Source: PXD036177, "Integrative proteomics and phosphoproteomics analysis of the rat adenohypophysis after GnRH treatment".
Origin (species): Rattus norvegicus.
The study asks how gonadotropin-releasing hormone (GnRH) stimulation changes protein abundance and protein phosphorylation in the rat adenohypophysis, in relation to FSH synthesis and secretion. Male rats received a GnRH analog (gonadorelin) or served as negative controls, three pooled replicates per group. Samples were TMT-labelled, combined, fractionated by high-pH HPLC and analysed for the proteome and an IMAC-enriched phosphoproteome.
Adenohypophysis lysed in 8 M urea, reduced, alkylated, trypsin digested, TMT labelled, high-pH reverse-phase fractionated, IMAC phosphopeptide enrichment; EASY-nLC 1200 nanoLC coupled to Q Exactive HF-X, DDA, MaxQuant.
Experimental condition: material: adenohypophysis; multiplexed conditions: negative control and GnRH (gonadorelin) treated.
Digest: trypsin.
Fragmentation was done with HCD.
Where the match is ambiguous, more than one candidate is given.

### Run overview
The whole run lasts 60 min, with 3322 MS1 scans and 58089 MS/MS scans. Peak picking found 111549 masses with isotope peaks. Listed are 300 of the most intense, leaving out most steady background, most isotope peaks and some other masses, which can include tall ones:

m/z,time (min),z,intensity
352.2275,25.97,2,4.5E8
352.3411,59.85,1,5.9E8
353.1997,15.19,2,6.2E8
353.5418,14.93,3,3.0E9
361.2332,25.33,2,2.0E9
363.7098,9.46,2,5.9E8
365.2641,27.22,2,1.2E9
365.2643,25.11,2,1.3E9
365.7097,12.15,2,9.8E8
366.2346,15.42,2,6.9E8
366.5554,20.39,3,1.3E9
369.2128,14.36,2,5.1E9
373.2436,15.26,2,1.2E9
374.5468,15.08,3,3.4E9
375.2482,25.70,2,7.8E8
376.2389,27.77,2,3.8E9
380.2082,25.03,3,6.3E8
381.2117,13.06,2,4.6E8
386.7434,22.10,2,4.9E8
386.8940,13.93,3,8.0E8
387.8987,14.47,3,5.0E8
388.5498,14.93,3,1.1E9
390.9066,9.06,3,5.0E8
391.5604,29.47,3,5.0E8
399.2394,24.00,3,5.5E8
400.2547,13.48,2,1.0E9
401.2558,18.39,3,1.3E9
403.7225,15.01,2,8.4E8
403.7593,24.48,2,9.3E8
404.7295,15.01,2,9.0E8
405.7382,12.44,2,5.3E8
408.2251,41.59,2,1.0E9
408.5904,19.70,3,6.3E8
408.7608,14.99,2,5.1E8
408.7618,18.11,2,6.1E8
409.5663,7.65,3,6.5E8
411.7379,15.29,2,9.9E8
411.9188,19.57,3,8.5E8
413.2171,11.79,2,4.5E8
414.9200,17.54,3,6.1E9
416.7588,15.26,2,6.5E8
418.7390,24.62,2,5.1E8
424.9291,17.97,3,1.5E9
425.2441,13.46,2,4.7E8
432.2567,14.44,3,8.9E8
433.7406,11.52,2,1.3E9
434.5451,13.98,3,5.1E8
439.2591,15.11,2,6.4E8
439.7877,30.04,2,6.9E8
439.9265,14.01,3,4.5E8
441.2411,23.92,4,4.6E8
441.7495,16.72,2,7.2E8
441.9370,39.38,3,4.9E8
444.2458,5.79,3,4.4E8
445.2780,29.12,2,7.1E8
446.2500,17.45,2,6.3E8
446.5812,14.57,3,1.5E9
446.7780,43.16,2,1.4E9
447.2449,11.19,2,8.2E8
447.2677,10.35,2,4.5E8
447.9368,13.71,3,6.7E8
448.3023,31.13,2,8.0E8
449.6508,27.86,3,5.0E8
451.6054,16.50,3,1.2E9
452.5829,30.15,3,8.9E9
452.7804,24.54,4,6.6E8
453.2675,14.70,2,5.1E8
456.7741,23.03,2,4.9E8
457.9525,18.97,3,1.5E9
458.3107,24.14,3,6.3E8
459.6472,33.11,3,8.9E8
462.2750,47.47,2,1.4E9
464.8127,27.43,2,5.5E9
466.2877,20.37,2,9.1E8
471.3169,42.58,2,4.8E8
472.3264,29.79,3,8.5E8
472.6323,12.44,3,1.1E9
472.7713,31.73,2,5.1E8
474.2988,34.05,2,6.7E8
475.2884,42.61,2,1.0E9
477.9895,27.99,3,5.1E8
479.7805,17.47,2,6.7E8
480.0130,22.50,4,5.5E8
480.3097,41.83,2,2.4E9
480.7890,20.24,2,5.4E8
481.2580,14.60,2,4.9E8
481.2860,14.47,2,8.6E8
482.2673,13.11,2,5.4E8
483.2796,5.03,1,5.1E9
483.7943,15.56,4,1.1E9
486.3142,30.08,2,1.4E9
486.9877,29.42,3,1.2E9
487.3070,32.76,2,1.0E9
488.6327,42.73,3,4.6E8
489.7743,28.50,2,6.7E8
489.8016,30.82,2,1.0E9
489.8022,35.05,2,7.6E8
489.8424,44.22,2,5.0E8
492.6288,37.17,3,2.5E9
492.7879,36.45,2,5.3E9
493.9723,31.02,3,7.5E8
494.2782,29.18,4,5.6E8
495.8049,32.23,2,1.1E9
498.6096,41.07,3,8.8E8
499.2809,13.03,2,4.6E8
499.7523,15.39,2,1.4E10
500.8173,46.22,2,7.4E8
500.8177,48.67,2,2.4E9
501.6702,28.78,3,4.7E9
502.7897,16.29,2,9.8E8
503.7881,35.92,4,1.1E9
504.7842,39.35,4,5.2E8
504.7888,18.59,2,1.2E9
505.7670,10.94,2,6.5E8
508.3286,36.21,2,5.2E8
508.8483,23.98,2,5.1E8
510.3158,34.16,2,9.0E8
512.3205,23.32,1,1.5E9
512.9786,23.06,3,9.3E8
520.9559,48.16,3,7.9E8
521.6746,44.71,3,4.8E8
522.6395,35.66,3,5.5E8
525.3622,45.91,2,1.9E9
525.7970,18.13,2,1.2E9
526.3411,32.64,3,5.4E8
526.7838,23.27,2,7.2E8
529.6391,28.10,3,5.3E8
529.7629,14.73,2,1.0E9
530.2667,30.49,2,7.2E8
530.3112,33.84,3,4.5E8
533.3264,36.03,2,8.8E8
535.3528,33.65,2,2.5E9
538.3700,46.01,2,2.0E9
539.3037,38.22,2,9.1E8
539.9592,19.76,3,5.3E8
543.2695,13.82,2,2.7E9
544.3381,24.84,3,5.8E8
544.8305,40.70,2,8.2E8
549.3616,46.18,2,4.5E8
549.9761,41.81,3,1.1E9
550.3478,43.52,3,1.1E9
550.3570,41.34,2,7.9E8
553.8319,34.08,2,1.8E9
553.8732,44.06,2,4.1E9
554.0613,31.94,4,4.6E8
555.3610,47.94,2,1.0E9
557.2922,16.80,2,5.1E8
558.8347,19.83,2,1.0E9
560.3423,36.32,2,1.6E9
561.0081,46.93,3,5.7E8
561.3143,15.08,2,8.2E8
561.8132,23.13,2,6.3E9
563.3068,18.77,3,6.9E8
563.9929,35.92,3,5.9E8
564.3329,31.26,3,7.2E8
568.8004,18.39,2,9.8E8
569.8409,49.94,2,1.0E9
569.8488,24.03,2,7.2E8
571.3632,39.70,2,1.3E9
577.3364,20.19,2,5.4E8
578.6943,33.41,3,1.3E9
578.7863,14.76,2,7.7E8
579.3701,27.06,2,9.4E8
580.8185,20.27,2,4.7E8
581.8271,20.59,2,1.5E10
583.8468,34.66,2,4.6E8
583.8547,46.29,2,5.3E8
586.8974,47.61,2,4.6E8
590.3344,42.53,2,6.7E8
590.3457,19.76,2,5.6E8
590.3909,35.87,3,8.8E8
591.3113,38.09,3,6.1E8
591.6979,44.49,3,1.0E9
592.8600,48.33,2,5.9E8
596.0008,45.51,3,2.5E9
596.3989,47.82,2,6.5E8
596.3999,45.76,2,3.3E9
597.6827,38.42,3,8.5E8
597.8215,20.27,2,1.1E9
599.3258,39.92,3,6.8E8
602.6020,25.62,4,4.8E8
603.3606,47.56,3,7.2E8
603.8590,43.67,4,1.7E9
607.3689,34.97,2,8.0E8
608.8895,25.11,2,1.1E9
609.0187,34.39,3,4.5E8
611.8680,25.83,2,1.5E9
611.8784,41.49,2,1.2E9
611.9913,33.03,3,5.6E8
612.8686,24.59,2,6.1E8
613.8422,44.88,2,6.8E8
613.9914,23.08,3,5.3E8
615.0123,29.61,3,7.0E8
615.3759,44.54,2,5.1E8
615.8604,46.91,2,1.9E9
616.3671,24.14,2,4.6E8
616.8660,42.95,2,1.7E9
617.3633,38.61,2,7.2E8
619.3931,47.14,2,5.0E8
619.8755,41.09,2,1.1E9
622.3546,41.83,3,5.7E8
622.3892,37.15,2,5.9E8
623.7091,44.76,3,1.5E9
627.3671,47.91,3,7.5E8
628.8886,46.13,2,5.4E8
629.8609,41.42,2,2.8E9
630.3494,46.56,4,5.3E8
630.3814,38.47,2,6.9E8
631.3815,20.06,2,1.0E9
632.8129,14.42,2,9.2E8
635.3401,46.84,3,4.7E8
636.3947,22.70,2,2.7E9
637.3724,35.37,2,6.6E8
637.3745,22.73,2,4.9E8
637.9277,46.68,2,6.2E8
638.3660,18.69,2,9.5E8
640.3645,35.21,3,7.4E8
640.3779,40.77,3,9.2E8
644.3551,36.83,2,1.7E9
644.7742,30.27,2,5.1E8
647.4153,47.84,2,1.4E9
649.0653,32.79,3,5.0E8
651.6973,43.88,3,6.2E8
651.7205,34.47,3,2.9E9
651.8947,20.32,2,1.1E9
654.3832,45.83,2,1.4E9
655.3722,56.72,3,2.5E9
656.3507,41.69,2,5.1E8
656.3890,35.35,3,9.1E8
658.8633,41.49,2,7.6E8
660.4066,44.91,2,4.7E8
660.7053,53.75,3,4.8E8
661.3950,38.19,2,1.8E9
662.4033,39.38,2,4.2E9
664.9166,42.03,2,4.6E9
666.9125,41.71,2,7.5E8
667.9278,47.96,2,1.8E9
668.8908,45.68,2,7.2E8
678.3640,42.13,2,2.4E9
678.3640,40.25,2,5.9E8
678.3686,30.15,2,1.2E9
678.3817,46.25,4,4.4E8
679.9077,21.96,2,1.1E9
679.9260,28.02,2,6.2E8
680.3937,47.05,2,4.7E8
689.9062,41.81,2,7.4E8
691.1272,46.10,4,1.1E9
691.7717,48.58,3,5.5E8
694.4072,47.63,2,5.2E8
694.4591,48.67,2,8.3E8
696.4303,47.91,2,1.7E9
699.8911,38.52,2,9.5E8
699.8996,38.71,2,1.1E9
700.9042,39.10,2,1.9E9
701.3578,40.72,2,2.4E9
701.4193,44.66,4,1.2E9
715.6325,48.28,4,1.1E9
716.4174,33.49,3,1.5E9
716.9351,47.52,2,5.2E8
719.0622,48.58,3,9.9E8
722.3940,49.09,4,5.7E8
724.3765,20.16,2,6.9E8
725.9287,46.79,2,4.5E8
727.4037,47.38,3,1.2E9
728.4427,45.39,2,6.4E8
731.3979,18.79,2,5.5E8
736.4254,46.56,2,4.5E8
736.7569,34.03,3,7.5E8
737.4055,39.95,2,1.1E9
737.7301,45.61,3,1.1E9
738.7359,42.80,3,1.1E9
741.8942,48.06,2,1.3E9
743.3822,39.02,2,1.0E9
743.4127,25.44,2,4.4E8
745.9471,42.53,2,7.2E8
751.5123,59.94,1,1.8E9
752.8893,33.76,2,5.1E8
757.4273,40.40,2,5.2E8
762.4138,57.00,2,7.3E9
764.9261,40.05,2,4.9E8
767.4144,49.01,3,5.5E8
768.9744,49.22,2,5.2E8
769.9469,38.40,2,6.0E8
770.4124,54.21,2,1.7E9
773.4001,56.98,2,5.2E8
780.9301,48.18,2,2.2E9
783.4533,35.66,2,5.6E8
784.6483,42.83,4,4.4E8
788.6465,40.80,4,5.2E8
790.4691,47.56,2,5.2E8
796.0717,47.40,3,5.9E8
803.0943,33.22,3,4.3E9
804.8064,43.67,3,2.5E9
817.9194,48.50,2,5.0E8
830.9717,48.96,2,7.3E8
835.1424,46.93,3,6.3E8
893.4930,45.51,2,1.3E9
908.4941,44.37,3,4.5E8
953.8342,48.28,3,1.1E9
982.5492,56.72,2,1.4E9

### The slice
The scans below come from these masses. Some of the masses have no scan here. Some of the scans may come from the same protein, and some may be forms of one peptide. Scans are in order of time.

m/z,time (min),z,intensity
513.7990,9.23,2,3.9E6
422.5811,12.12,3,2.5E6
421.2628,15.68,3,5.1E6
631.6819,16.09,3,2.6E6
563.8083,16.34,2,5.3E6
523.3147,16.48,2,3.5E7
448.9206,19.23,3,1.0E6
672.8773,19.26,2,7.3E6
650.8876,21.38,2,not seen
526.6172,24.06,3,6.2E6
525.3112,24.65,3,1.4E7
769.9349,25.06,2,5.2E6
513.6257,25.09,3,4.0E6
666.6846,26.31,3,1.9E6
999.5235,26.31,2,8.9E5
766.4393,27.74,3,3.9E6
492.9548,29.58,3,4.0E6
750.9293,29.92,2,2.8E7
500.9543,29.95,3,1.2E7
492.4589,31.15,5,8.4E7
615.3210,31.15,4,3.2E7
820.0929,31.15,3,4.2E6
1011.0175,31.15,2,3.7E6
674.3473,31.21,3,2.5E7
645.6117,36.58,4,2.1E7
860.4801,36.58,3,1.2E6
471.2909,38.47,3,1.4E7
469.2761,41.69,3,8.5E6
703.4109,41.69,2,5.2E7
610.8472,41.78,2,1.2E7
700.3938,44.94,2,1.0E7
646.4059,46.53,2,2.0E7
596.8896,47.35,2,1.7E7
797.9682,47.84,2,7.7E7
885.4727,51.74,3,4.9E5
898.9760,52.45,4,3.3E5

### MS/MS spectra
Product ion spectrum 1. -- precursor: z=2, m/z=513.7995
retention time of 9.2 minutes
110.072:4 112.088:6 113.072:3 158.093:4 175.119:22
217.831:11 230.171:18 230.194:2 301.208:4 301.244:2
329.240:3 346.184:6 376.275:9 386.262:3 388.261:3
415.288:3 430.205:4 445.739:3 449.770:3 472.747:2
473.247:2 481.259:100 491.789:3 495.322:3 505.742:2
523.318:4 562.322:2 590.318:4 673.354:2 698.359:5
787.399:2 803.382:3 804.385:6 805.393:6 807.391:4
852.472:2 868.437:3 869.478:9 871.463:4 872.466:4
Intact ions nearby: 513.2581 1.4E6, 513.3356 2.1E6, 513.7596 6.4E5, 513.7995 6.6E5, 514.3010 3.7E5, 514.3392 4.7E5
Ion assignments:
175.119	y1
230.171	intact tag
112.088	immonium R-NH3
698.359	y6
523.318	b3
158.093	y1-NH3
110.072	immonium H
495.322	a3
329.240	b1
386.262	b2
852.472	b6
301.244	a1
Top candidate: [TMT6plex]-VGHVTER [0.90]
Source protein: RNA-binding protein 39 (Rbm39, Q5BJP4)

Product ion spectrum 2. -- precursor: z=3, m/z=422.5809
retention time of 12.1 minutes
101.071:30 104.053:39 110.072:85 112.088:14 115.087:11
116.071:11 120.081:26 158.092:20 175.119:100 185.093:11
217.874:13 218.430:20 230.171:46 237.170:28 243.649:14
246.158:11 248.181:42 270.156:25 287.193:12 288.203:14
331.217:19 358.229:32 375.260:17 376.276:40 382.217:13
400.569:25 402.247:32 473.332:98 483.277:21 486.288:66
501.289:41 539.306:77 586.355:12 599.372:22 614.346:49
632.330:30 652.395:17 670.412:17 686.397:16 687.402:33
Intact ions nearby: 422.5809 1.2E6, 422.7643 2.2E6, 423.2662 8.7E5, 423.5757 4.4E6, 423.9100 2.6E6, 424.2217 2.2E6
Ion assignments:
175.119	y1
110.072	immonium H
539.306	y4
486.288	b3
614.346	b4
230.171	intact tag
358.229	b2
402.247	y3
101.071	immonium Q
270.156	y4++
158.092	y1-NH3
652.395	y5
112.088	immonium R-NH3
288.203	y2
382.217	y6-NH3++
586.355	a4
287.193	b1
Top candidate: [TMT6plex]-GAQQIHNIR [0.99]
Source protein: GATA zinc finger domain containing 2A (Gatad2a, G3V8R7)

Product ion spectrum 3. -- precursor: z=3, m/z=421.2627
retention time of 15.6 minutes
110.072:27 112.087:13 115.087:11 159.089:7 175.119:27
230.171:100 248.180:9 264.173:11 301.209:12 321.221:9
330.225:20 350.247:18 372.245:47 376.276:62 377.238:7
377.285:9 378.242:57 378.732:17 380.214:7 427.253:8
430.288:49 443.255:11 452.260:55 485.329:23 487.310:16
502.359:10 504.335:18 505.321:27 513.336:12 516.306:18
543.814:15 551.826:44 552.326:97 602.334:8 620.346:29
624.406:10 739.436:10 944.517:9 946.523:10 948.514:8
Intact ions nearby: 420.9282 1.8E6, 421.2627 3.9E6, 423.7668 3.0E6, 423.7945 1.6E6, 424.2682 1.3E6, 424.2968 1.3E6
Ion assignments:
230.171	intact tag
376.276	y1
372.245	b2
620.346	y3
505.321	y2
485.329	b3
378.732	b5++
487.310	y2-H2O
112.087	immonium R-NH3
301.209	b1
443.255	b6++
624.406	b4-NH3
739.436	b5-NH3
321.221	b4++
602.334	y3-H2O
380.214	y4-NH3++
Top candidate: [TMT6plex]-AALRDEK[TMT6plex] at M+1 [0.99]
Source protein: Acyl-coenzyme A thioesterase 1 (Acot1, O88267) (or a close relative)

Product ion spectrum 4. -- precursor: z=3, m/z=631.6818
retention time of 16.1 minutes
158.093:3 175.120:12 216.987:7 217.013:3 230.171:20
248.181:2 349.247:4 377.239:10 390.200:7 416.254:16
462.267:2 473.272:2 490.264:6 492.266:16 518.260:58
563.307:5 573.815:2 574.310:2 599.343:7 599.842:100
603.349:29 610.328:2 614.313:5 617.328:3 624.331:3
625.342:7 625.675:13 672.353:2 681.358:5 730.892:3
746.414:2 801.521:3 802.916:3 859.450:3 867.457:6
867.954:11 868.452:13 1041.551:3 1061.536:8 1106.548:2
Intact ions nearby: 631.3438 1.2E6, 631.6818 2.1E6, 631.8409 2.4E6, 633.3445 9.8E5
Ion assignments:
230.171	intact tag
416.254	b3++
625.675	precursor-NH3+++
175.120	y1
1061.536	y10
625.342	precursor-H2O+++
681.358	b8++
158.093	y1-NH3
730.892	b9++
802.916	b11++
617.328	b7++
473.272	b4++
746.414	y7
573.815	b6++
672.353	b8-H2O++
Top candidate: [TMT6plex]-K[TMT6plex]EDNSNSQVSGLR at M+1 [0.99]
Source protein: EF-hand calcium binding domain 14 (Efcab14, A0A8I5ZLM3)

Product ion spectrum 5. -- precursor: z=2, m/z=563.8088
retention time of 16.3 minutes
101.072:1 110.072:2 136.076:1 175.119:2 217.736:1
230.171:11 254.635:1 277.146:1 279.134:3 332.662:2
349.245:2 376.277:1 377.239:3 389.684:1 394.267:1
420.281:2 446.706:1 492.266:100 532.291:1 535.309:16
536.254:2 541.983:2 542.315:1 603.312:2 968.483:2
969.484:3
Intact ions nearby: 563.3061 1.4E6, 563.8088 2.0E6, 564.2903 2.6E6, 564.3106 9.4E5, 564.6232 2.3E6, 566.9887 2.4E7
Ion assignments:
230.171	intact tag
175.119	y1
136.076	immonium Y
532.291	b3
Top candidate: [TMT6plex]-TSNLGYSR [0.90]
Source protein: Zinc finger protein Pegasus (Ikzf5, A6HWW7)

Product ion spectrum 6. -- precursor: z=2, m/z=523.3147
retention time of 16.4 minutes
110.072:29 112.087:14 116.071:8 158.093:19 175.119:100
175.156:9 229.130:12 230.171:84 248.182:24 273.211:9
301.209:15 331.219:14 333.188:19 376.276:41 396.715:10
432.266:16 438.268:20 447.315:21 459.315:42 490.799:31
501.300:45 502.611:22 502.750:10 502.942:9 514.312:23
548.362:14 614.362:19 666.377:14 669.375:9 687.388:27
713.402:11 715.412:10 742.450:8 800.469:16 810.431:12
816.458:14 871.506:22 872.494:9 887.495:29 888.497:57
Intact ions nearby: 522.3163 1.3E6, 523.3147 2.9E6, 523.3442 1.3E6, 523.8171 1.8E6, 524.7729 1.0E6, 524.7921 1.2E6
Ion assignments:
175.119	y1
230.171	intact tag
687.388	b5
514.312	precursor-H2O++
871.506	b7
158.093	y1-NH3
614.362	y6
800.469	b6
432.266	b2
112.087	immonium R-NH3
331.219	b1
229.130	y2-NH3
715.412	y7
669.375	b5-H2O
Top candidate: [TMT6plex]-TTPGTLAR [0.98]
Source protein: Cleavage and polyadenylation specificity factor subunit 2 (Cpsf2, A0A0G2KA08)

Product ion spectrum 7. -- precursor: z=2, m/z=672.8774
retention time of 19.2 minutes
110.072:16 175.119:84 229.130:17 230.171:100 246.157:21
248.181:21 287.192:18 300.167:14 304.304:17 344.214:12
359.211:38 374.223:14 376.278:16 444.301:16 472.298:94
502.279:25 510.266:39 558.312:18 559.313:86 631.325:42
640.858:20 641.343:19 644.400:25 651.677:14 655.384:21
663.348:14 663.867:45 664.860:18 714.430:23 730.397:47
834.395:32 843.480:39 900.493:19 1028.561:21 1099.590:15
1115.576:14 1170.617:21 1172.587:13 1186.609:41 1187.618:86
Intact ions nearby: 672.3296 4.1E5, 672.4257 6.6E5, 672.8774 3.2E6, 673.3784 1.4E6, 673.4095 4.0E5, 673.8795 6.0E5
Ion assignments:
230.171	intact tag
175.119	y1
730.397	b5
663.867	precursor-H2O++
631.325	b4
843.480	b6
502.279	b3
714.430	y7
246.157	y2
1028.561	b8
1170.617	b10
900.493	b7
287.192	b1
229.130	y2-NH3
1099.590	b9
374.223	b2
300.167	y3-NH3
Top candidate: [TMT6plex]-GSQEVLGQAAR [0.99]
Source protein: Protein RFT1 homolog (Rft1, D4A6W4)

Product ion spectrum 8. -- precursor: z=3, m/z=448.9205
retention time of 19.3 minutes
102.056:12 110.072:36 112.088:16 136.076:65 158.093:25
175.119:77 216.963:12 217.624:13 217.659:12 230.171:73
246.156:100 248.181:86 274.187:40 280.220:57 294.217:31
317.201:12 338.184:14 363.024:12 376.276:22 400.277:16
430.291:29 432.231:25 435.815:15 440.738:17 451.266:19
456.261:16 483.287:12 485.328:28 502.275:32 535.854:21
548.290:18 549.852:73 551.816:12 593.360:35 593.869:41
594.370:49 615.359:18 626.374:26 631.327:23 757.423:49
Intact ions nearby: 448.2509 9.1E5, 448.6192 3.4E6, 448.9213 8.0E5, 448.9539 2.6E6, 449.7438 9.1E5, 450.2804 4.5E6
Same neutral mass as scan 7, in a different charge state and at about the same time. The peaks in common include that scan's b4, y1 and y2.
Ion assignments:
246.156	y2
175.119	y1
230.171	intact tag
158.093	y1-NH3
631.327	b4
615.359	y6
112.088	immonium R-NH3
102.056	immonium E
Top candidate: [TMT6plex]-GSQEVLGQAAR [0.90]; [TMT6plex]-C[Carbamidomethyl]RSPLGQAAR [0.10]
Source protein: Protein RFT1 homolog (Rft1, D4A6W4)

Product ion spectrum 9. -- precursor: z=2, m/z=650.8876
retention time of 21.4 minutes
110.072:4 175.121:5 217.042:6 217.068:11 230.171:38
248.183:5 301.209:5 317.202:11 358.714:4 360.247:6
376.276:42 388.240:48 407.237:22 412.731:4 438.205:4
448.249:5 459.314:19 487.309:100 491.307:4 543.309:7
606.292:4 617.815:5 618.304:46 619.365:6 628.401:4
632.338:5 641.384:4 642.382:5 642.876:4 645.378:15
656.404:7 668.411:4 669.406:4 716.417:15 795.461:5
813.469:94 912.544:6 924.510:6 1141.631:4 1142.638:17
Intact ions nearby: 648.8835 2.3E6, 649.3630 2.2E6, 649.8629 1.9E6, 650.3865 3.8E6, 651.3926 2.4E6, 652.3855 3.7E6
Ion assignments:
376.276	y1
230.171	intact tag
645.378	y4
656.404	b4
543.309	b3
642.382	precursor-NH3++
301.209	b1
628.401	a4
491.307	y2
Top candidate: [TMT6plex]-AQNIPGDK[TMT6plex] [0.85]; none of these [0.15]
Source protein: Protein OSCP1 (Oscp1, Q4QQS3)

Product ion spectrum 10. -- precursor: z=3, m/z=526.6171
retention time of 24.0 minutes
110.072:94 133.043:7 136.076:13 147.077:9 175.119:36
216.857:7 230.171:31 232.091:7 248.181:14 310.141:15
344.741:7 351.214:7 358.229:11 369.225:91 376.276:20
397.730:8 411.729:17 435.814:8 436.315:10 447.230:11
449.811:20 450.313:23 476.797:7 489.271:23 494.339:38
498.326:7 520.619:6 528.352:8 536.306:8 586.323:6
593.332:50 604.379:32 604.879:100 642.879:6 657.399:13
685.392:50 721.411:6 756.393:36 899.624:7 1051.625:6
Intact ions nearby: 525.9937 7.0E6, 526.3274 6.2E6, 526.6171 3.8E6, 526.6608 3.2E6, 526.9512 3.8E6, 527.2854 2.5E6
Ion assignments:
110.072	immonium H
593.332	y3
685.392	b4
756.393	y4
230.171	intact tag
489.271	b2
376.276	y1
411.729	b5++
136.076	immonium Y
657.399	a4
358.229	b1
447.230	y5++
536.306	y2
133.043	immonium C(cam)
586.323	b3
520.619	precursor-H2O+++
Top candidate: [TMT6plex]-QMPVHYGC[Carbamidomethyl]K[TMT6plex] [0.99]
Source protein: 2-oxoisovalerate dehydrogenase subunit alpha, mitochondrial (Bckdha, P11960)

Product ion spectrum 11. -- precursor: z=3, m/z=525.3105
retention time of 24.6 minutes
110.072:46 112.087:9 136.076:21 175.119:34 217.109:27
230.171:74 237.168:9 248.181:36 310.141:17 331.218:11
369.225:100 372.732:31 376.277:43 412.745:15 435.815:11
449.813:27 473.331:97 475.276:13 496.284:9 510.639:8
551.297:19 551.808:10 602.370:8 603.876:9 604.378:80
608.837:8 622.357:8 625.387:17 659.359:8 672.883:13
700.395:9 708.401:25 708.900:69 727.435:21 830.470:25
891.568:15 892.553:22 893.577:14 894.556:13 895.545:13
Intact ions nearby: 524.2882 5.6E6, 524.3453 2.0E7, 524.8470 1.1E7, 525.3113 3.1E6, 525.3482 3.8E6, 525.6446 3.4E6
Ion assignments:
473.331	y2
230.171	intact tag
376.277	y1
372.732	b5++
830.470	y5
727.435	b5-NH3
551.297	b8++
412.745	b6-NH3++
475.276	b3
331.218	b1
112.087	immonium R-NH3
237.168	y2++
602.370	y3
622.357	y9++
Top candidate: [TMT6plex]-TSGLRPMEPK[TMT6plex] [0.99]
Source protein: Glycylpeptide N-tetradecanoyltransferase (Nmt2, A0A8I5ZLL5)

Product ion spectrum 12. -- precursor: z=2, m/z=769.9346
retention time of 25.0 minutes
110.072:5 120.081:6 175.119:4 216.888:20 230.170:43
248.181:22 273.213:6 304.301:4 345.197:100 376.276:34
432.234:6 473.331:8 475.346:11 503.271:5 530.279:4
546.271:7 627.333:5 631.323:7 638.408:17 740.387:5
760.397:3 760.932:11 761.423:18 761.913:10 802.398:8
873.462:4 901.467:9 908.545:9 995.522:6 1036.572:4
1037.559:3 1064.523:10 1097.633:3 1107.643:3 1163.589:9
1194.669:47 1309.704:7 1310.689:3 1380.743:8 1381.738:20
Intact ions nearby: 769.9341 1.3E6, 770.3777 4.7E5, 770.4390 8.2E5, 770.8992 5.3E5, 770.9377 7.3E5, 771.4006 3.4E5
Ion assignments:
345.197	b1
1194.669	y9
230.170	intact tag
376.276	y1
761.423	precursor-NH3++
638.408	y3
475.346	y2
760.932	precursor-H2O++
1064.523	b8
1163.589	b9
901.467	b7
908.545	y6
802.398	b6
631.323	b4
432.234	b2
503.271	b3
873.462	a7
1107.643	y8
Top candidate: [TMT6plex]-N[Deamidated]SAQGNVYVK[TMT6plex] [0.99]
Source protein: RNA-binding protein 39 (Rbm39, Q5BJP4)

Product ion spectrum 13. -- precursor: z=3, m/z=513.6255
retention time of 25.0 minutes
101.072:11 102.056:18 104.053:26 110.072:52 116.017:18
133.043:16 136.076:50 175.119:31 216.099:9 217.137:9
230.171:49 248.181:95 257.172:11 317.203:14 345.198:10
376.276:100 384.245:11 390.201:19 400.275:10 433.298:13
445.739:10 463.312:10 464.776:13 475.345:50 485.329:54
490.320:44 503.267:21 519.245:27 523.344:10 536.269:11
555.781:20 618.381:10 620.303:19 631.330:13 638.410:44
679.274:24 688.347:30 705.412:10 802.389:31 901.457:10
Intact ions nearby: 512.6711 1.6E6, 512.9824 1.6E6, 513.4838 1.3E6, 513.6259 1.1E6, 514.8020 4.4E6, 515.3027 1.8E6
Same neutral mass as scan 12, in a different charge state and at about the same time. Recurring here: scan 12's b1, b3, b4, b6, b7, y1, y2 and y3.
Ion assignments:
376.276	y1
475.345	y2
136.076	immonium Y
230.171	intact tag
638.410	y3
802.389	b6
688.347	b5
503.267	b3
317.203	a1
631.330	b4
101.072	immonium Q
345.198	b1
901.457	b7
Top candidate: [TMT6plex]-N[Deamidated]SAQGNVYVK[TMT6plex] [0.99]
Source protein: RNA-binding protein 39 (Rbm39, Q5BJP4)

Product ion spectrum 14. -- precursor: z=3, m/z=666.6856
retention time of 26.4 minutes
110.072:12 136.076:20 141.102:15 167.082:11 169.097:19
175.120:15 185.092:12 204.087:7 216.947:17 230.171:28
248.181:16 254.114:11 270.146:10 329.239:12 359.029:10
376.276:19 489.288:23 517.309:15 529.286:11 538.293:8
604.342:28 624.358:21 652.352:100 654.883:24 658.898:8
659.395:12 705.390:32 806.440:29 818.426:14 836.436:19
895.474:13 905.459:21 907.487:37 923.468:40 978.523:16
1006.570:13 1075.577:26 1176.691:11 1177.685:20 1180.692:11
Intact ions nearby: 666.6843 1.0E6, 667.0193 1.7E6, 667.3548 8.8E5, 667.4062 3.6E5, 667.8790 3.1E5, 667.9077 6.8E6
Ion assignments:
652.352	b4
923.468	b7
907.487	y9
705.390	y7
806.440	y8
230.171	intact tag
604.342	y6
1075.577	y11
489.288	b3
624.358	a4
905.459	b7-H2O
136.076	immonium Y
169.097	int. PA
836.436	b6
978.523	y10
175.120	y1
141.102	int. PA-CO
517.309	y5
818.426	b6-H2O
895.474	a7
185.092	int. PS
167.082	int. PS-H2O
529.286	y11-H2O++
270.146	int. PAT
538.293	y11++
Top candidate: [TMT6plex]-TTGYPSSPATTTSGTALR [0.99]
Source protein: Chromodomain-helicase-DNA-binding protein 8 (Chd8, Q9JIX5)

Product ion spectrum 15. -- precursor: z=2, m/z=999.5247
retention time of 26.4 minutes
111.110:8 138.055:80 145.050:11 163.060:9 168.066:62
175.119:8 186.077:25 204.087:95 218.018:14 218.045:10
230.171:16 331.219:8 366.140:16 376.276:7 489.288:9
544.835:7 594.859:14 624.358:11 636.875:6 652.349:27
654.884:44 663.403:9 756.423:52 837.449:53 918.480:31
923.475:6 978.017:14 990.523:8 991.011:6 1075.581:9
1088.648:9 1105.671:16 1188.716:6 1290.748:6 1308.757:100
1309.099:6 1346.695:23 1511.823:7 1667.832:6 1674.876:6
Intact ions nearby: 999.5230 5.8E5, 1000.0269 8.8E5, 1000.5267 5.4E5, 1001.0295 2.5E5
The same neutral mass as scan 14, at another charge and at about the same time. Shared peaks include scan 14's b3, b4, b7, y1 and y11.
Ion assignments:
652.349	b4
1346.695	y14
230.171	intact tag
624.358	a4
1075.581	y11
489.288	b3
175.119	y1
331.219	b1
990.523	precursor-H2O++
923.475	b7
991.011	precursor-NH3++
1667.832	y17
Top candidate: [TMT6plex]-TTGYPSSPATTTSGTALR [0.90]
Source protein: Chromodomain-helicase-DNA-binding protein 8 (Chd8, Q9JIX5)

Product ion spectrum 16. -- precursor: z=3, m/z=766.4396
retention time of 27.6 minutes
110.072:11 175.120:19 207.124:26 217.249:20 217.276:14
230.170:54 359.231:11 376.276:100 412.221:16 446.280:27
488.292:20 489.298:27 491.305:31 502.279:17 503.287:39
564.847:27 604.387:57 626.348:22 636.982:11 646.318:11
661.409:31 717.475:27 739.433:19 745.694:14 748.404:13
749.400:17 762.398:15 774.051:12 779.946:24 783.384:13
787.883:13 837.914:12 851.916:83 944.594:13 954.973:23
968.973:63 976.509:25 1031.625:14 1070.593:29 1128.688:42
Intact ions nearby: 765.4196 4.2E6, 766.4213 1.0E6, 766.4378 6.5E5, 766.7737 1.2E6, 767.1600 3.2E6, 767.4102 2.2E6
Ion assignments:
230.170	intact tag
661.409	b9++
976.509	y9
779.946	y13++
626.348	b4
739.433	b5
175.120	y1
Top candidate: [TMT6plex]-GPQNIPAGK[TMT6plex]PSLQTSSTR [0.60]; none of these [0.40]
Source protein: GATA zinc finger domain containing 2A (Gatad2a, G3V8R7), if the peptide is right

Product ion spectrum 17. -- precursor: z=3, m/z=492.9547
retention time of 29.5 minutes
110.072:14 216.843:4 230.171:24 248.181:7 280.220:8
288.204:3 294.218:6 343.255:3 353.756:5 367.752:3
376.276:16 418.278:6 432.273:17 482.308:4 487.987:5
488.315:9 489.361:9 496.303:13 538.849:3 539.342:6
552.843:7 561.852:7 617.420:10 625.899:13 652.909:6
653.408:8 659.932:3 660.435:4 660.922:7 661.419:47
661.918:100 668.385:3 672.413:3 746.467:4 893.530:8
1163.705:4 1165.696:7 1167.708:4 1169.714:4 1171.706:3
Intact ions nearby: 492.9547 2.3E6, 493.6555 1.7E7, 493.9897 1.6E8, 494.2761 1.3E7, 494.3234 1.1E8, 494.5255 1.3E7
Ion assignments:
230.171	intact tag
376.276	y1
110.072	immonium H
539.342	y2
672.413	b4
668.385	y3
343.255	b1
Top candidate: [TMT6plex]-LELSHEYK[TMT6plex] [0.90]
Source protein: Chromodomain-helicase-DNA-binding protein 8 (Chd8, Q9JIX5)

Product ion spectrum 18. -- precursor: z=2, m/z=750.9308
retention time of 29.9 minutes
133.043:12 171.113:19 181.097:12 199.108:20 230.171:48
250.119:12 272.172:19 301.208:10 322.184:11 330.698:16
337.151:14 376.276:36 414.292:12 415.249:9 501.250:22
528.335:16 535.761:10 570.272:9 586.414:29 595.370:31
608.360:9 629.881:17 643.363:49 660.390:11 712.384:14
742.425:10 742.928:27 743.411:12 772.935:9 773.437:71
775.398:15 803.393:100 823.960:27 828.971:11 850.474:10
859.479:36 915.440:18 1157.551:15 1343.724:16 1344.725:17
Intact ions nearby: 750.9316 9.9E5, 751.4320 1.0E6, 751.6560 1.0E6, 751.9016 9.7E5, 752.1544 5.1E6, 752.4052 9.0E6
Ion assignments:
230.171	intact tag
376.276	y1
586.414	y3
915.440	b6
742.425	precursor-NH3++
415.249	b2
Top candidate: [TMT6plex]-GQYSSYPIK[TMT6plex] [0.90]
Source protein: a variant or close relative of Protein transport protein Sec61 subunit alpha isoform 1 (Sec61a1, P61621)

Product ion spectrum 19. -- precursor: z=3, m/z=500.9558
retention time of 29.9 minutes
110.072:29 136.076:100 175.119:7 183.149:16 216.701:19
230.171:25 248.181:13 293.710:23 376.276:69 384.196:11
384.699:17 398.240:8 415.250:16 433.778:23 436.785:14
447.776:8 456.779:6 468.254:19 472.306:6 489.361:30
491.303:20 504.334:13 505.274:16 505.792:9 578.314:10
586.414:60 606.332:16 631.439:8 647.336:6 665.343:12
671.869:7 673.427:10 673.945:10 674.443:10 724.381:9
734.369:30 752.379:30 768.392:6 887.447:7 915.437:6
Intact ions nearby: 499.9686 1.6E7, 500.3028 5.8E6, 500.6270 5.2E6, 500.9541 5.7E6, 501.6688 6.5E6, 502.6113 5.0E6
Same neutral mass as scan 18, in a different charge state and at about the same time. Recurring here: that scan's b2, b6, y1 and y3.
Ion assignments:
136.076	immonium Y
376.276	y1
586.414	y3
489.361	y2
752.379	b5
734.369	b5-H2O
230.171	intact tag
293.710	y3++
415.250	b2
665.343	b4
578.314	b3
724.381	a5
887.447	a6
647.336	b4-H2O
915.437	b6
Top candidate: [TMT6plex]-GQYSSYPIK[TMT6plex] [0.99]
Source protein: a variant or close relative of Protein transport protein Sec61 subunit alpha isoform 1 (Sec61a1, P61621)

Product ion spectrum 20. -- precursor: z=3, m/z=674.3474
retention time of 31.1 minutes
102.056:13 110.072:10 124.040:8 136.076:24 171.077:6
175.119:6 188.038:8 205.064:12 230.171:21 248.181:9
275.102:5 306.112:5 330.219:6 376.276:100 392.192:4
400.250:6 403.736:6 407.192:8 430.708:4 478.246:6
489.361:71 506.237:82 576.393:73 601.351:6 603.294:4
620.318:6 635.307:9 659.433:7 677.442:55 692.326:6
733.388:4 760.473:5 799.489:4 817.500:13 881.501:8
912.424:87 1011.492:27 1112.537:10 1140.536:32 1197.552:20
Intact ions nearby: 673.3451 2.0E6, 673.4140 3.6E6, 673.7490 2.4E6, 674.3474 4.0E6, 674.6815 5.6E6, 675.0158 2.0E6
Ion assignments:
376.276	y1
912.424	b8
506.237	b4
576.393	y3
489.361	y2
677.442	y4
1140.536	b10
1011.492	b9
136.076	immonium Y
230.171	intact tag
1197.552	b11
102.056	a1
817.500	y6-CH4SO
205.064	int. GM[Oxidation]
1112.537	a10
635.307	int. PPPDVE
881.501	y6
407.192	int. PPPD
659.433	y4-H2O
403.736	y5-H2O++
330.219	y4-H2O++
478.246	a4
275.102	b2-H2O
306.112	int. GM[Oxidation]T
603.294	b5
Top candidate: [Acetyl]-SYGRPPPDVEGM[Oxidation]TSLK[TMT6plex] [0.99]
Source protein: Serine/arginine-rich splicing factor 2 (Srsf2, Q6PDU1)

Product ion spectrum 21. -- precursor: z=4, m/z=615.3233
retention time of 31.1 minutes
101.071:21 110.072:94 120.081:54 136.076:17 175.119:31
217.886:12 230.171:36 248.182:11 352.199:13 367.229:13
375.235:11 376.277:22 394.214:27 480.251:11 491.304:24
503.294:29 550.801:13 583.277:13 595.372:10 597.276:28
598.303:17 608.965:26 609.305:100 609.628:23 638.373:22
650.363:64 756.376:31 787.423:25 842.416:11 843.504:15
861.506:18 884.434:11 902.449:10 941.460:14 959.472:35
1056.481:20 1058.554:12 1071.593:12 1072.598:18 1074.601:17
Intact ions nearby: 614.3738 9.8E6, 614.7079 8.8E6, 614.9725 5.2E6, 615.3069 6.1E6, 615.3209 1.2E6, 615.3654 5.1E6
Ion assignments:
110.072	immonium H
120.081	immonium F
230.171	intact tag
756.376	y10-H2O++
491.304	y2
638.373	y3
376.277	y1
101.071	immonium Q
136.076	immonium Y
598.303	b8++
550.801	y7++
367.229	b1
1058.554	b7
842.416	b12++
Top candidate: [TMT6plex]-HLQTYGEHYPLDHFDK[TMT6plex] [0.99]
Source protein: 2-oxoisovalerate dehydrogenase subunit alpha, mitochondrial (Bckdha, P11960)

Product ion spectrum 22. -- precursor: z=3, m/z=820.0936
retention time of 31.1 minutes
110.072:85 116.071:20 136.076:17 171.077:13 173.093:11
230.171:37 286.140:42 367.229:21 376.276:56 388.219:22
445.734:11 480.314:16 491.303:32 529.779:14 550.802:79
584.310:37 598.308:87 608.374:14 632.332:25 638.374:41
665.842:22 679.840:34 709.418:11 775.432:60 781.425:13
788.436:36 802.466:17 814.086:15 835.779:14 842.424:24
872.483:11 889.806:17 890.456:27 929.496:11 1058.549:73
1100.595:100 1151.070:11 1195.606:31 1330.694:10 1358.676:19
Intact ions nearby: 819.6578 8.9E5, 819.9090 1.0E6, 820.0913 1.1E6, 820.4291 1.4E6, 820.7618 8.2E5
Same neutral mass as scan 21, at another charge and at about the same time. Shared peaks include scan 21's b1, b7, b8++, b12++, y1, y2, y3 and y7++.
Ion assignments:
1100.595	y7
598.308	b8++
110.072	immonium H
550.802	y7++
1058.549	b7
775.432	y4
376.276	y1
638.374	y3
230.171	intact tag
679.840	b9++
491.303	y2
1195.606	b8
890.456	y5
632.332	y8++
842.424	b12++
388.219	y4++
367.229	b1
1358.676	b9
136.076	immonium Y
480.314	b2
814.086	precursor-H2O+++
608.374	b3
529.779	b7++
929.496	b6
445.734	y5++
872.483	b5
709.418	b4
Top candidate: [TMT6plex]-HLQTYGEHYPLDHFDK[TMT6plex] [0.99]
Source protein: 2-oxoisovalerate dehydrogenase subunit alpha, mitochondrial (Bckdha, P11960)

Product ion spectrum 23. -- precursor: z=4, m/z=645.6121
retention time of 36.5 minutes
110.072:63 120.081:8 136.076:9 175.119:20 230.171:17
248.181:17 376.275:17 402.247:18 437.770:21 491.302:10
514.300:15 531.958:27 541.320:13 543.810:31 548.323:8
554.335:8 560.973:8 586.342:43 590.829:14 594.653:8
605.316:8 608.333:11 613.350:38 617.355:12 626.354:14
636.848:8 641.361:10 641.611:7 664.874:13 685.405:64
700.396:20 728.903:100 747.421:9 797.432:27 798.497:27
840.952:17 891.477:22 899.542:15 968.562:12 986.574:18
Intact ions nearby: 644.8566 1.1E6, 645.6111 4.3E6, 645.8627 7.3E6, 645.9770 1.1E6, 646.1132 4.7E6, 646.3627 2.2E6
Ion assignments:
728.903	y11++
685.405	b4
110.072	immonium H
586.342	b3
543.810	y7++
797.432	y12++
531.958	y12+++
798.497	b5
891.477	y14++
437.770	y5++
700.396	y10++
175.119	y1
402.247	y3
986.574	b7
840.952	y13++
230.171	intact tag
899.542	b6
626.354	b10++
590.829	b9++
664.874	y9++
968.562	b7-H2O
608.333	y8++
641.361	precursor-NH3++++
747.421	b12++
594.653	y14+++
560.973	y13+++
641.611	precursor-NH3++++ M+1
Top candidate: [TMT6plex]-LNEVITSHGAIEPDK[TMT6plex]DNIR [0.99]
Source protein: Glycylpeptide N-tetradecanoyltransferase (Nmt2, A0A8I5ZLL5)

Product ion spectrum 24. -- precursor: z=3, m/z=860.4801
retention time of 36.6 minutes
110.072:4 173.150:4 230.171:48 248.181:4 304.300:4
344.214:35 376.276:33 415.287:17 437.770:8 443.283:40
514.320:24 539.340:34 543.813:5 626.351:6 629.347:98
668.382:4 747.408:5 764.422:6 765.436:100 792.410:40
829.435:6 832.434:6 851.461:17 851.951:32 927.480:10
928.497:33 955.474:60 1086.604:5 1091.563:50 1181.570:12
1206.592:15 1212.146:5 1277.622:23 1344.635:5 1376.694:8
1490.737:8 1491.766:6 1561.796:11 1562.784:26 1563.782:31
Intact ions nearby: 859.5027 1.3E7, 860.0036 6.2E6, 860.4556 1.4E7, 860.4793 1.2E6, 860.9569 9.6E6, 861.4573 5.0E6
Same neutral mass as scan 23, in a different charge state and at about the same time. Shared peaks include that scan's b10++, b12++, y5++ and y7++.
Ion assignments:
230.171	intact tag
437.770	y5++
832.434	y13-NH3++
626.351	b10++
747.408	b12++
543.813	y7++
1086.604	y7
110.072	immonium H
668.382	b4-NH3
Top candidate: [TMT6plex]-LNEVITSHGAIEPDK[TMT6plex]DNIR [0.60]; none of these [0.40]
Source protein: Glycylpeptide N-tetradecanoyltransferase (Nmt2, A0A8I5ZLL5), if the peptide is right
Probably co-isolated: [TMT6plex]-NVADYYPEYK[TMT6plex], charge 2, m/z 860.45; its peaks: y1 376.276, b2 443.283, b3 514.320, y2 539.340, b4 629.347, y4 765.436, b5 792.410, y5 928.497, b6 955.474, y6 1091.563, b8 1181.570, y7 1206.592, y8 1277.622, b9 1344.635, y9 1376.694

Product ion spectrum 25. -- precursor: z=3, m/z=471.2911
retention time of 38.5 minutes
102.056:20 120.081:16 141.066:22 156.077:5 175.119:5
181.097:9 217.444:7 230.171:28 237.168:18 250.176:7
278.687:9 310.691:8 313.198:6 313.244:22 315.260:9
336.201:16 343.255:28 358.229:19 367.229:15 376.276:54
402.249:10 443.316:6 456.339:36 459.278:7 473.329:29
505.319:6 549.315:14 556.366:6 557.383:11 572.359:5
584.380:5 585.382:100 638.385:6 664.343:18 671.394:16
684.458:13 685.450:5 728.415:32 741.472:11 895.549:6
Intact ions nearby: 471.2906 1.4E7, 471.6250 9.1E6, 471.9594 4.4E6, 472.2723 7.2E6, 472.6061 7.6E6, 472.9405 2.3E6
Ion assignments:
585.382	b3
376.276	y1
456.339	b2
728.415	y5
473.329	y2
343.255	b1
230.171	intact tag
102.056	immonium E
237.168	y2++
671.394	y4
336.201	y4++
557.383	a3
741.472	b5
181.097	int. T[Dehydrated]P
315.260	a1
278.687	y3++
556.366	y3
Top candidate: [TMT6plex]-IIEVGDT[Dehydrated]PK[TMT6plex] [0.90]
Source protein: Protein transport protein Sec61 subunit alpha isoform 1 (Sec61a1, P61621)

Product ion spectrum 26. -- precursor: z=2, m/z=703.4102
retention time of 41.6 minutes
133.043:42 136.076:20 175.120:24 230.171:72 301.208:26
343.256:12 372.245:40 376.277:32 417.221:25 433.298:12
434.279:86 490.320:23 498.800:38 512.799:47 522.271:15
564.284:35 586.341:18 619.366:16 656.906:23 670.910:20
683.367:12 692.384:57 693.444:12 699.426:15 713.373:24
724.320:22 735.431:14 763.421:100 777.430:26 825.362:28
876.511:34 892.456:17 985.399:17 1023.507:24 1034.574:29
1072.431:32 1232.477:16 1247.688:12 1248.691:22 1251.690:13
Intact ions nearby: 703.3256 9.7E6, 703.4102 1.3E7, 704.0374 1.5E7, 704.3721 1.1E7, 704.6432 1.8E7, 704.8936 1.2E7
Ion assignments:
230.171	intact tag
372.245	b2
376.277	y1
1034.574	y7
301.208	b1
713.373	b5
693.444	y4
433.298	y2
Top candidate: [TMT6plex]-AAPEDFLGK[TMT6plex] [0.99]
Source protein: THO complex subunit 1 (Thoc1, A0ABK0LAE4)

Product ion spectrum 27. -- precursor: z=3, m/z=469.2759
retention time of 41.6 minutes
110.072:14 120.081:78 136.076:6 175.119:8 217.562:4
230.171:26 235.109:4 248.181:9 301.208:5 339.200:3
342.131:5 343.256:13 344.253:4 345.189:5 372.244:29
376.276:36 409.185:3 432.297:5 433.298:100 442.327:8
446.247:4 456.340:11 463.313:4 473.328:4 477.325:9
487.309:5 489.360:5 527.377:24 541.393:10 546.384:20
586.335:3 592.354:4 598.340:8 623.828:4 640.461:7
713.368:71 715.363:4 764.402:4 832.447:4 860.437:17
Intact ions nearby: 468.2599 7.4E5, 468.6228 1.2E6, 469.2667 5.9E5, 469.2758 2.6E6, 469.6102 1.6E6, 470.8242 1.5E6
Same neutral mass as scan 26, at another charge and at about the same time. The peaks in common include that scan's b1, b2, b5, y1 and y2.
Ion assignments:
433.298	y2
120.081	immonium F
713.368	b5
376.276	y1
372.244	b2
230.171	intact tag
546.384	y3
860.437	b6
598.340	b4
301.208	b1
342.131	int. PED
832.447	a6
344.253	a2
Top candidate: [TMT6plex]-AAPEDFLGK[TMT6plex] [0.99]
Source protein: THO complex subunit 1 (Thoc1, A0ABK0LAE4)
Probably co-isolated: [TMT6plex]-IIALDGDTK[TMT6plex], charge 3, m/z 468.62; its peaks: b2 456.340, y2 477.325, b3 527.377, y3 592.354, b4 640.461, y5 764.402

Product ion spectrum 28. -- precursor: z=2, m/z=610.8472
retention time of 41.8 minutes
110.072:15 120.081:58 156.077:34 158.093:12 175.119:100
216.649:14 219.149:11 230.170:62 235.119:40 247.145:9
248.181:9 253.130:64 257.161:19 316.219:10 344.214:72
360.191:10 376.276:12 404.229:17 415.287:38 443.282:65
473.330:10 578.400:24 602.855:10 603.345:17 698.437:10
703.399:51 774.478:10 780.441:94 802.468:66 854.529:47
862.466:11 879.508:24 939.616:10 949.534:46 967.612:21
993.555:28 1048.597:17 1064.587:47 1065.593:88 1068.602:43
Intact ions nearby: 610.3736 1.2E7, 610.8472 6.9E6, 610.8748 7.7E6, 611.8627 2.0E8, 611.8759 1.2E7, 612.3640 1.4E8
Ion assignments:
175.119	y1
230.170	intact tag
120.081	immonium F
158.093	y1-NH3
862.466	y7
Top candidate: [TMT6plex]-EEILNAFR [0.35]; [TMT6plex]-EELNFLAR [0.25]; none of these [0.40]

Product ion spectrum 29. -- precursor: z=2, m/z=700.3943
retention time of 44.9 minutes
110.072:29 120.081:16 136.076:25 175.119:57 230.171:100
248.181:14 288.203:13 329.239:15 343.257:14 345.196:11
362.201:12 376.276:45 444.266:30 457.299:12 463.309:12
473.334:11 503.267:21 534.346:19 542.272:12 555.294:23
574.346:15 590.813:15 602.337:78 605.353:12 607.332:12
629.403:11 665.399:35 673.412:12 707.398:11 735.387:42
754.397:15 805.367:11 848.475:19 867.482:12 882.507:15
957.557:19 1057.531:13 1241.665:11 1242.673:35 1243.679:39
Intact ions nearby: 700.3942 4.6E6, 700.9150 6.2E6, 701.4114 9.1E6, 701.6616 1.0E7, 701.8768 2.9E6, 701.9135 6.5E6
Ion assignments:
230.171	intact tag
175.119	y1
735.387	b4
665.399	y5
136.076	immonium Y
848.475	b5
343.257	b1
1057.531	y8
288.203	y2
457.299	b2
707.398	a4
Top candidate: [TMT6plex]-LNYDIYTLR [0.99]
Source protein: Melanoregulin (Mreg, D4A9U9)

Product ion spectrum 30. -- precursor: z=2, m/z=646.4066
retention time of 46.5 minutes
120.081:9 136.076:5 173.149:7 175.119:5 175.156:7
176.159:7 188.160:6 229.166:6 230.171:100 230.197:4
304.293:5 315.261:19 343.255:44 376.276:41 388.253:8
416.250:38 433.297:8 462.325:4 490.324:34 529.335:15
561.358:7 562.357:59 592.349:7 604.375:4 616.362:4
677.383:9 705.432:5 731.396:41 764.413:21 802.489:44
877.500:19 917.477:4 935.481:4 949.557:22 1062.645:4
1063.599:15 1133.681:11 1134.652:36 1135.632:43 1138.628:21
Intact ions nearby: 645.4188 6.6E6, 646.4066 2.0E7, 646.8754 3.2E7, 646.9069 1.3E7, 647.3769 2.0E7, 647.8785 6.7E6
Ion assignments:
230.171	intact tag
802.489	y5
343.255	b1
376.276	y1
490.324	b2
949.557	y6
315.261	a1
120.081	immonium F
592.349	y3
705.432	y4
462.325	a2
Top candidate: [TMT6plex]-LFPLSEK[TMT6plex] [0.99]
Source protein: THO complex subunit 1 (Thoc1, A0ABK0LAE4)

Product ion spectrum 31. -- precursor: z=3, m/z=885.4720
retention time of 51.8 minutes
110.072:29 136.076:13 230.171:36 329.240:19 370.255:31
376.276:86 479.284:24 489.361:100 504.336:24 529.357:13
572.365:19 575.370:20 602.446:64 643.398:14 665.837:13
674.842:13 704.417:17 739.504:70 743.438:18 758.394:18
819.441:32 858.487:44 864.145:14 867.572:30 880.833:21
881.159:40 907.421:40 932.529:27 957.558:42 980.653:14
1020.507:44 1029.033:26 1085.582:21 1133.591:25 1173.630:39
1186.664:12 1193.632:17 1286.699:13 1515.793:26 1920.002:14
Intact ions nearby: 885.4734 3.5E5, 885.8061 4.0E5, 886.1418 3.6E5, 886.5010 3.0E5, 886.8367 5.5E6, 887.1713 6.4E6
Ion assignments:
376.276	y1
1020.507	b8
907.421	b7
230.171	intact tag
819.441	y5
932.529	y6
1133.591	b9
504.336	y2
575.370	y3
704.417	y4
1193.632	y8
Top candidate: [TMT6plex]-SASSSEELINTLNFLDEAQK[TMT6plex] [0.99]
Source protein: EH domain binding protein 1 (Ehbp1, F1LVX2)

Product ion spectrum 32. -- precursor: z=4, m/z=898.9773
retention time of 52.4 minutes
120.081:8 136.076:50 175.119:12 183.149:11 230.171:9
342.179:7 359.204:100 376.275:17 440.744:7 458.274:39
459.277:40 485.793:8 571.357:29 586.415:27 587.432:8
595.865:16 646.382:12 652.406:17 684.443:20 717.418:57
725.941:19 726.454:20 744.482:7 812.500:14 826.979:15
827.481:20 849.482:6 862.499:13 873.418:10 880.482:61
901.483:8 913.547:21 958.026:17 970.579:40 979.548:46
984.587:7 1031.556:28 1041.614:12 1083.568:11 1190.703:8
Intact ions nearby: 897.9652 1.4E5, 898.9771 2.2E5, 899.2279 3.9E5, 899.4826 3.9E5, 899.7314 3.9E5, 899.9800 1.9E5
Ion assignments:
359.204	y3
880.482	b6
717.418	b5
136.076	immonium Y
979.548	b7
458.274	y4
571.357	y5
1031.556	b16++
913.547	y8
684.443	y6
958.026	b15++
812.500	y7
175.119	y1
646.382	b4
230.171	intact tag
120.081	immonium F
901.483	b14++
984.587	y9
342.179	y3-NH3
Top candidate: [TMT6plex]-MITAAYVPLPTYHNLFPDSM[Oxidation]TATQLLVPSR [0.99]
Source protein: RNA-binding protein 39 (Rbm39, Q5BJP4)

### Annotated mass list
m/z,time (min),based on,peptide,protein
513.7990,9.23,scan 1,[TMT6plex]-VGHVTER,Rbm39
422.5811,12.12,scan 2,[TMT6plex]-GAQQIHNIR,Gatad2a
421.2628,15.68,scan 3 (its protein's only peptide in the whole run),[TMT6plex]-AALRDEK[TMT6plex] at M+1,Acot1 (or a close relative) (rests on one peptide)
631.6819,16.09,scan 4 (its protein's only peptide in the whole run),[TMT6plex]-K[TMT6plex]EDNSNSQVSGLR at M+1,Efcab14 (rests on one peptide)
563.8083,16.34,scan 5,[TMT6plex]-TSNLGYSR,Ikzf5
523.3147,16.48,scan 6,[TMT6plex]-TTPGTLAR,Cpsf2
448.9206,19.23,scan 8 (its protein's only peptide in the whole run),[TMT6plex]-GSQEVLGQAAR,Rft1 (rests on one peptide)
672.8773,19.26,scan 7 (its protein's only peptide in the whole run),[TMT6plex]-GSQEVLGQAAR,Rft1 (rests on one peptide)
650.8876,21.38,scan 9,[TMT6plex]-AQNIPGDK[TMT6plex],Oscp1
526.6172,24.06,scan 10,[TMT6plex]-QMPVHYGC[Carbamidomethyl]K[TMT6plex],Bckdha
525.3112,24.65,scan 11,[TMT6plex]-TSGLRPMEPK[TMT6plex],Nmt2
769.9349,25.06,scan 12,[TMT6plex]-N[Deamidated]SAQGNVYVK[TMT6plex],Rbm39
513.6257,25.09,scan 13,[TMT6plex]-N[Deamidated]SAQGNVYVK[TMT6plex],Rbm39
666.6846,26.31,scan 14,[TMT6plex]-TTGYPSSPATTTSGTALR,Chd8
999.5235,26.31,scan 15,[TMT6plex]-TTGYPSSPATTTSGTALR,Chd8
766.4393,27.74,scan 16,[TMT6plex]-GPQNIPAGK[TMT6plex]PSLQTSSTR (uncertain),"Gatad2a, if the peptide is right"
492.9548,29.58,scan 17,[TMT6plex]-LELSHEYK[TMT6plex],Chd8
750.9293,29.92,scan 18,[TMT6plex]-GQYSSYPIK[TMT6plex],a variant or close relative of Sec61a1
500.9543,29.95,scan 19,[TMT6plex]-GQYSSYPIK[TMT6plex],a variant or close relative of Sec61a1
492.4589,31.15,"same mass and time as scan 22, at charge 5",[TMT6plex]-HLQTYGEHYPLDHFDK[TMT6plex],Bckdha
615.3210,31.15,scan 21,[TMT6plex]-HLQTYGEHYPLDHFDK[TMT6plex],Bckdha
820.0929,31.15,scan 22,[TMT6plex]-HLQTYGEHYPLDHFDK[TMT6plex],Bckdha
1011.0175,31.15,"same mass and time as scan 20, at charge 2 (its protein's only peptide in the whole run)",[Acetyl]-SYGRPPPDVEGM[Oxidation]TSLK[TMT6plex],Srsf2 (rests on one peptide)
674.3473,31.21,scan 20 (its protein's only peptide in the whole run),[Acetyl]-SYGRPPPDVEGM[Oxidation]TSLK[TMT6plex],Srsf2 (rests on one peptide)
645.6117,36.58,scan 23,[TMT6plex]-LNEVITSHGAIEPDK[TMT6plex]DNIR,Nmt2
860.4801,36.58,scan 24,[TMT6plex]-LNEVITSHGAIEPDK[TMT6plex]DNIR (uncertain),"Nmt2, if the peptide is right"
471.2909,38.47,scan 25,[TMT6plex]-IIEVGDT[Dehydrated]PK[TMT6plex],Sec61a1
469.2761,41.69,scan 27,[TMT6plex]-AAPEDFLGK[TMT6plex],Thoc1
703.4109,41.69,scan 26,[TMT6plex]-AAPEDFLGK[TMT6plex],Thoc1
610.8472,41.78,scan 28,[TMT6plex]-EEILNAFR (only a guess),-
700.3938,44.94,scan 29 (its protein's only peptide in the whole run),[TMT6plex]-LNYDIYTLR,Mreg (rests on one peptide)
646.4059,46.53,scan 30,[TMT6plex]-LFPLSEK[TMT6plex],Thoc1
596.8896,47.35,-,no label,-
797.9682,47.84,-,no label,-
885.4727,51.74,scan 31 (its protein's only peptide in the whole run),[TMT6plex]-SASSSEELINTLNFLDEAQK[TMT6plex],Ehbp1 (rests on one peptide)
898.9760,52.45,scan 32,[TMT6plex]-MITAAYVPLPTYHNLFPDSM[Oxidation]TATQLLVPSR,Rbm39

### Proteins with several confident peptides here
- Scans 1, 12, 13 and 32: 3 peptides of RNA-binding protein 39 (Rbm39, Q5BJP4). These scans cover residues 323-329, 462-471 and 494-523 of its 524 residues.
- Scans 10, 21 and 22: 2 peptides of 2-oxoisovalerate dehydrogenase subunit alpha, mitochondrial (Bckdha, P11960). These scans cover residues 186-194 and 426-441 of its 441 residues.
- Scans 11 and 23: 2 peptides of Glycylpeptide N-tetradecanoyltransferase (Nmt2, A0A8I5ZLL5). These scans cover residues 161-179 and 368-377 of its 529 residues. Scan 24 may belong here too.
- Scans 14, 15 and 17: 2 peptides of Chromodomain-helicase-DNA-binding protein 8 (Chd8, Q9JIX5). These scans cover residues 799-806 and 2513-2530 of its 2581 residues.
- Scans 18, 19 and 25: 2 peptides of Protein transport protein Sec61 subunit alpha isoform 1 (Sec61a1, P61621) or of its close relatives.
- Scans 26, 27 and 30: 2 peptides of THO complex subunit 1 (Thoc1, A0ABK0LAE4). These scans cover residues 184-190 and 435-443 of its 675 residues.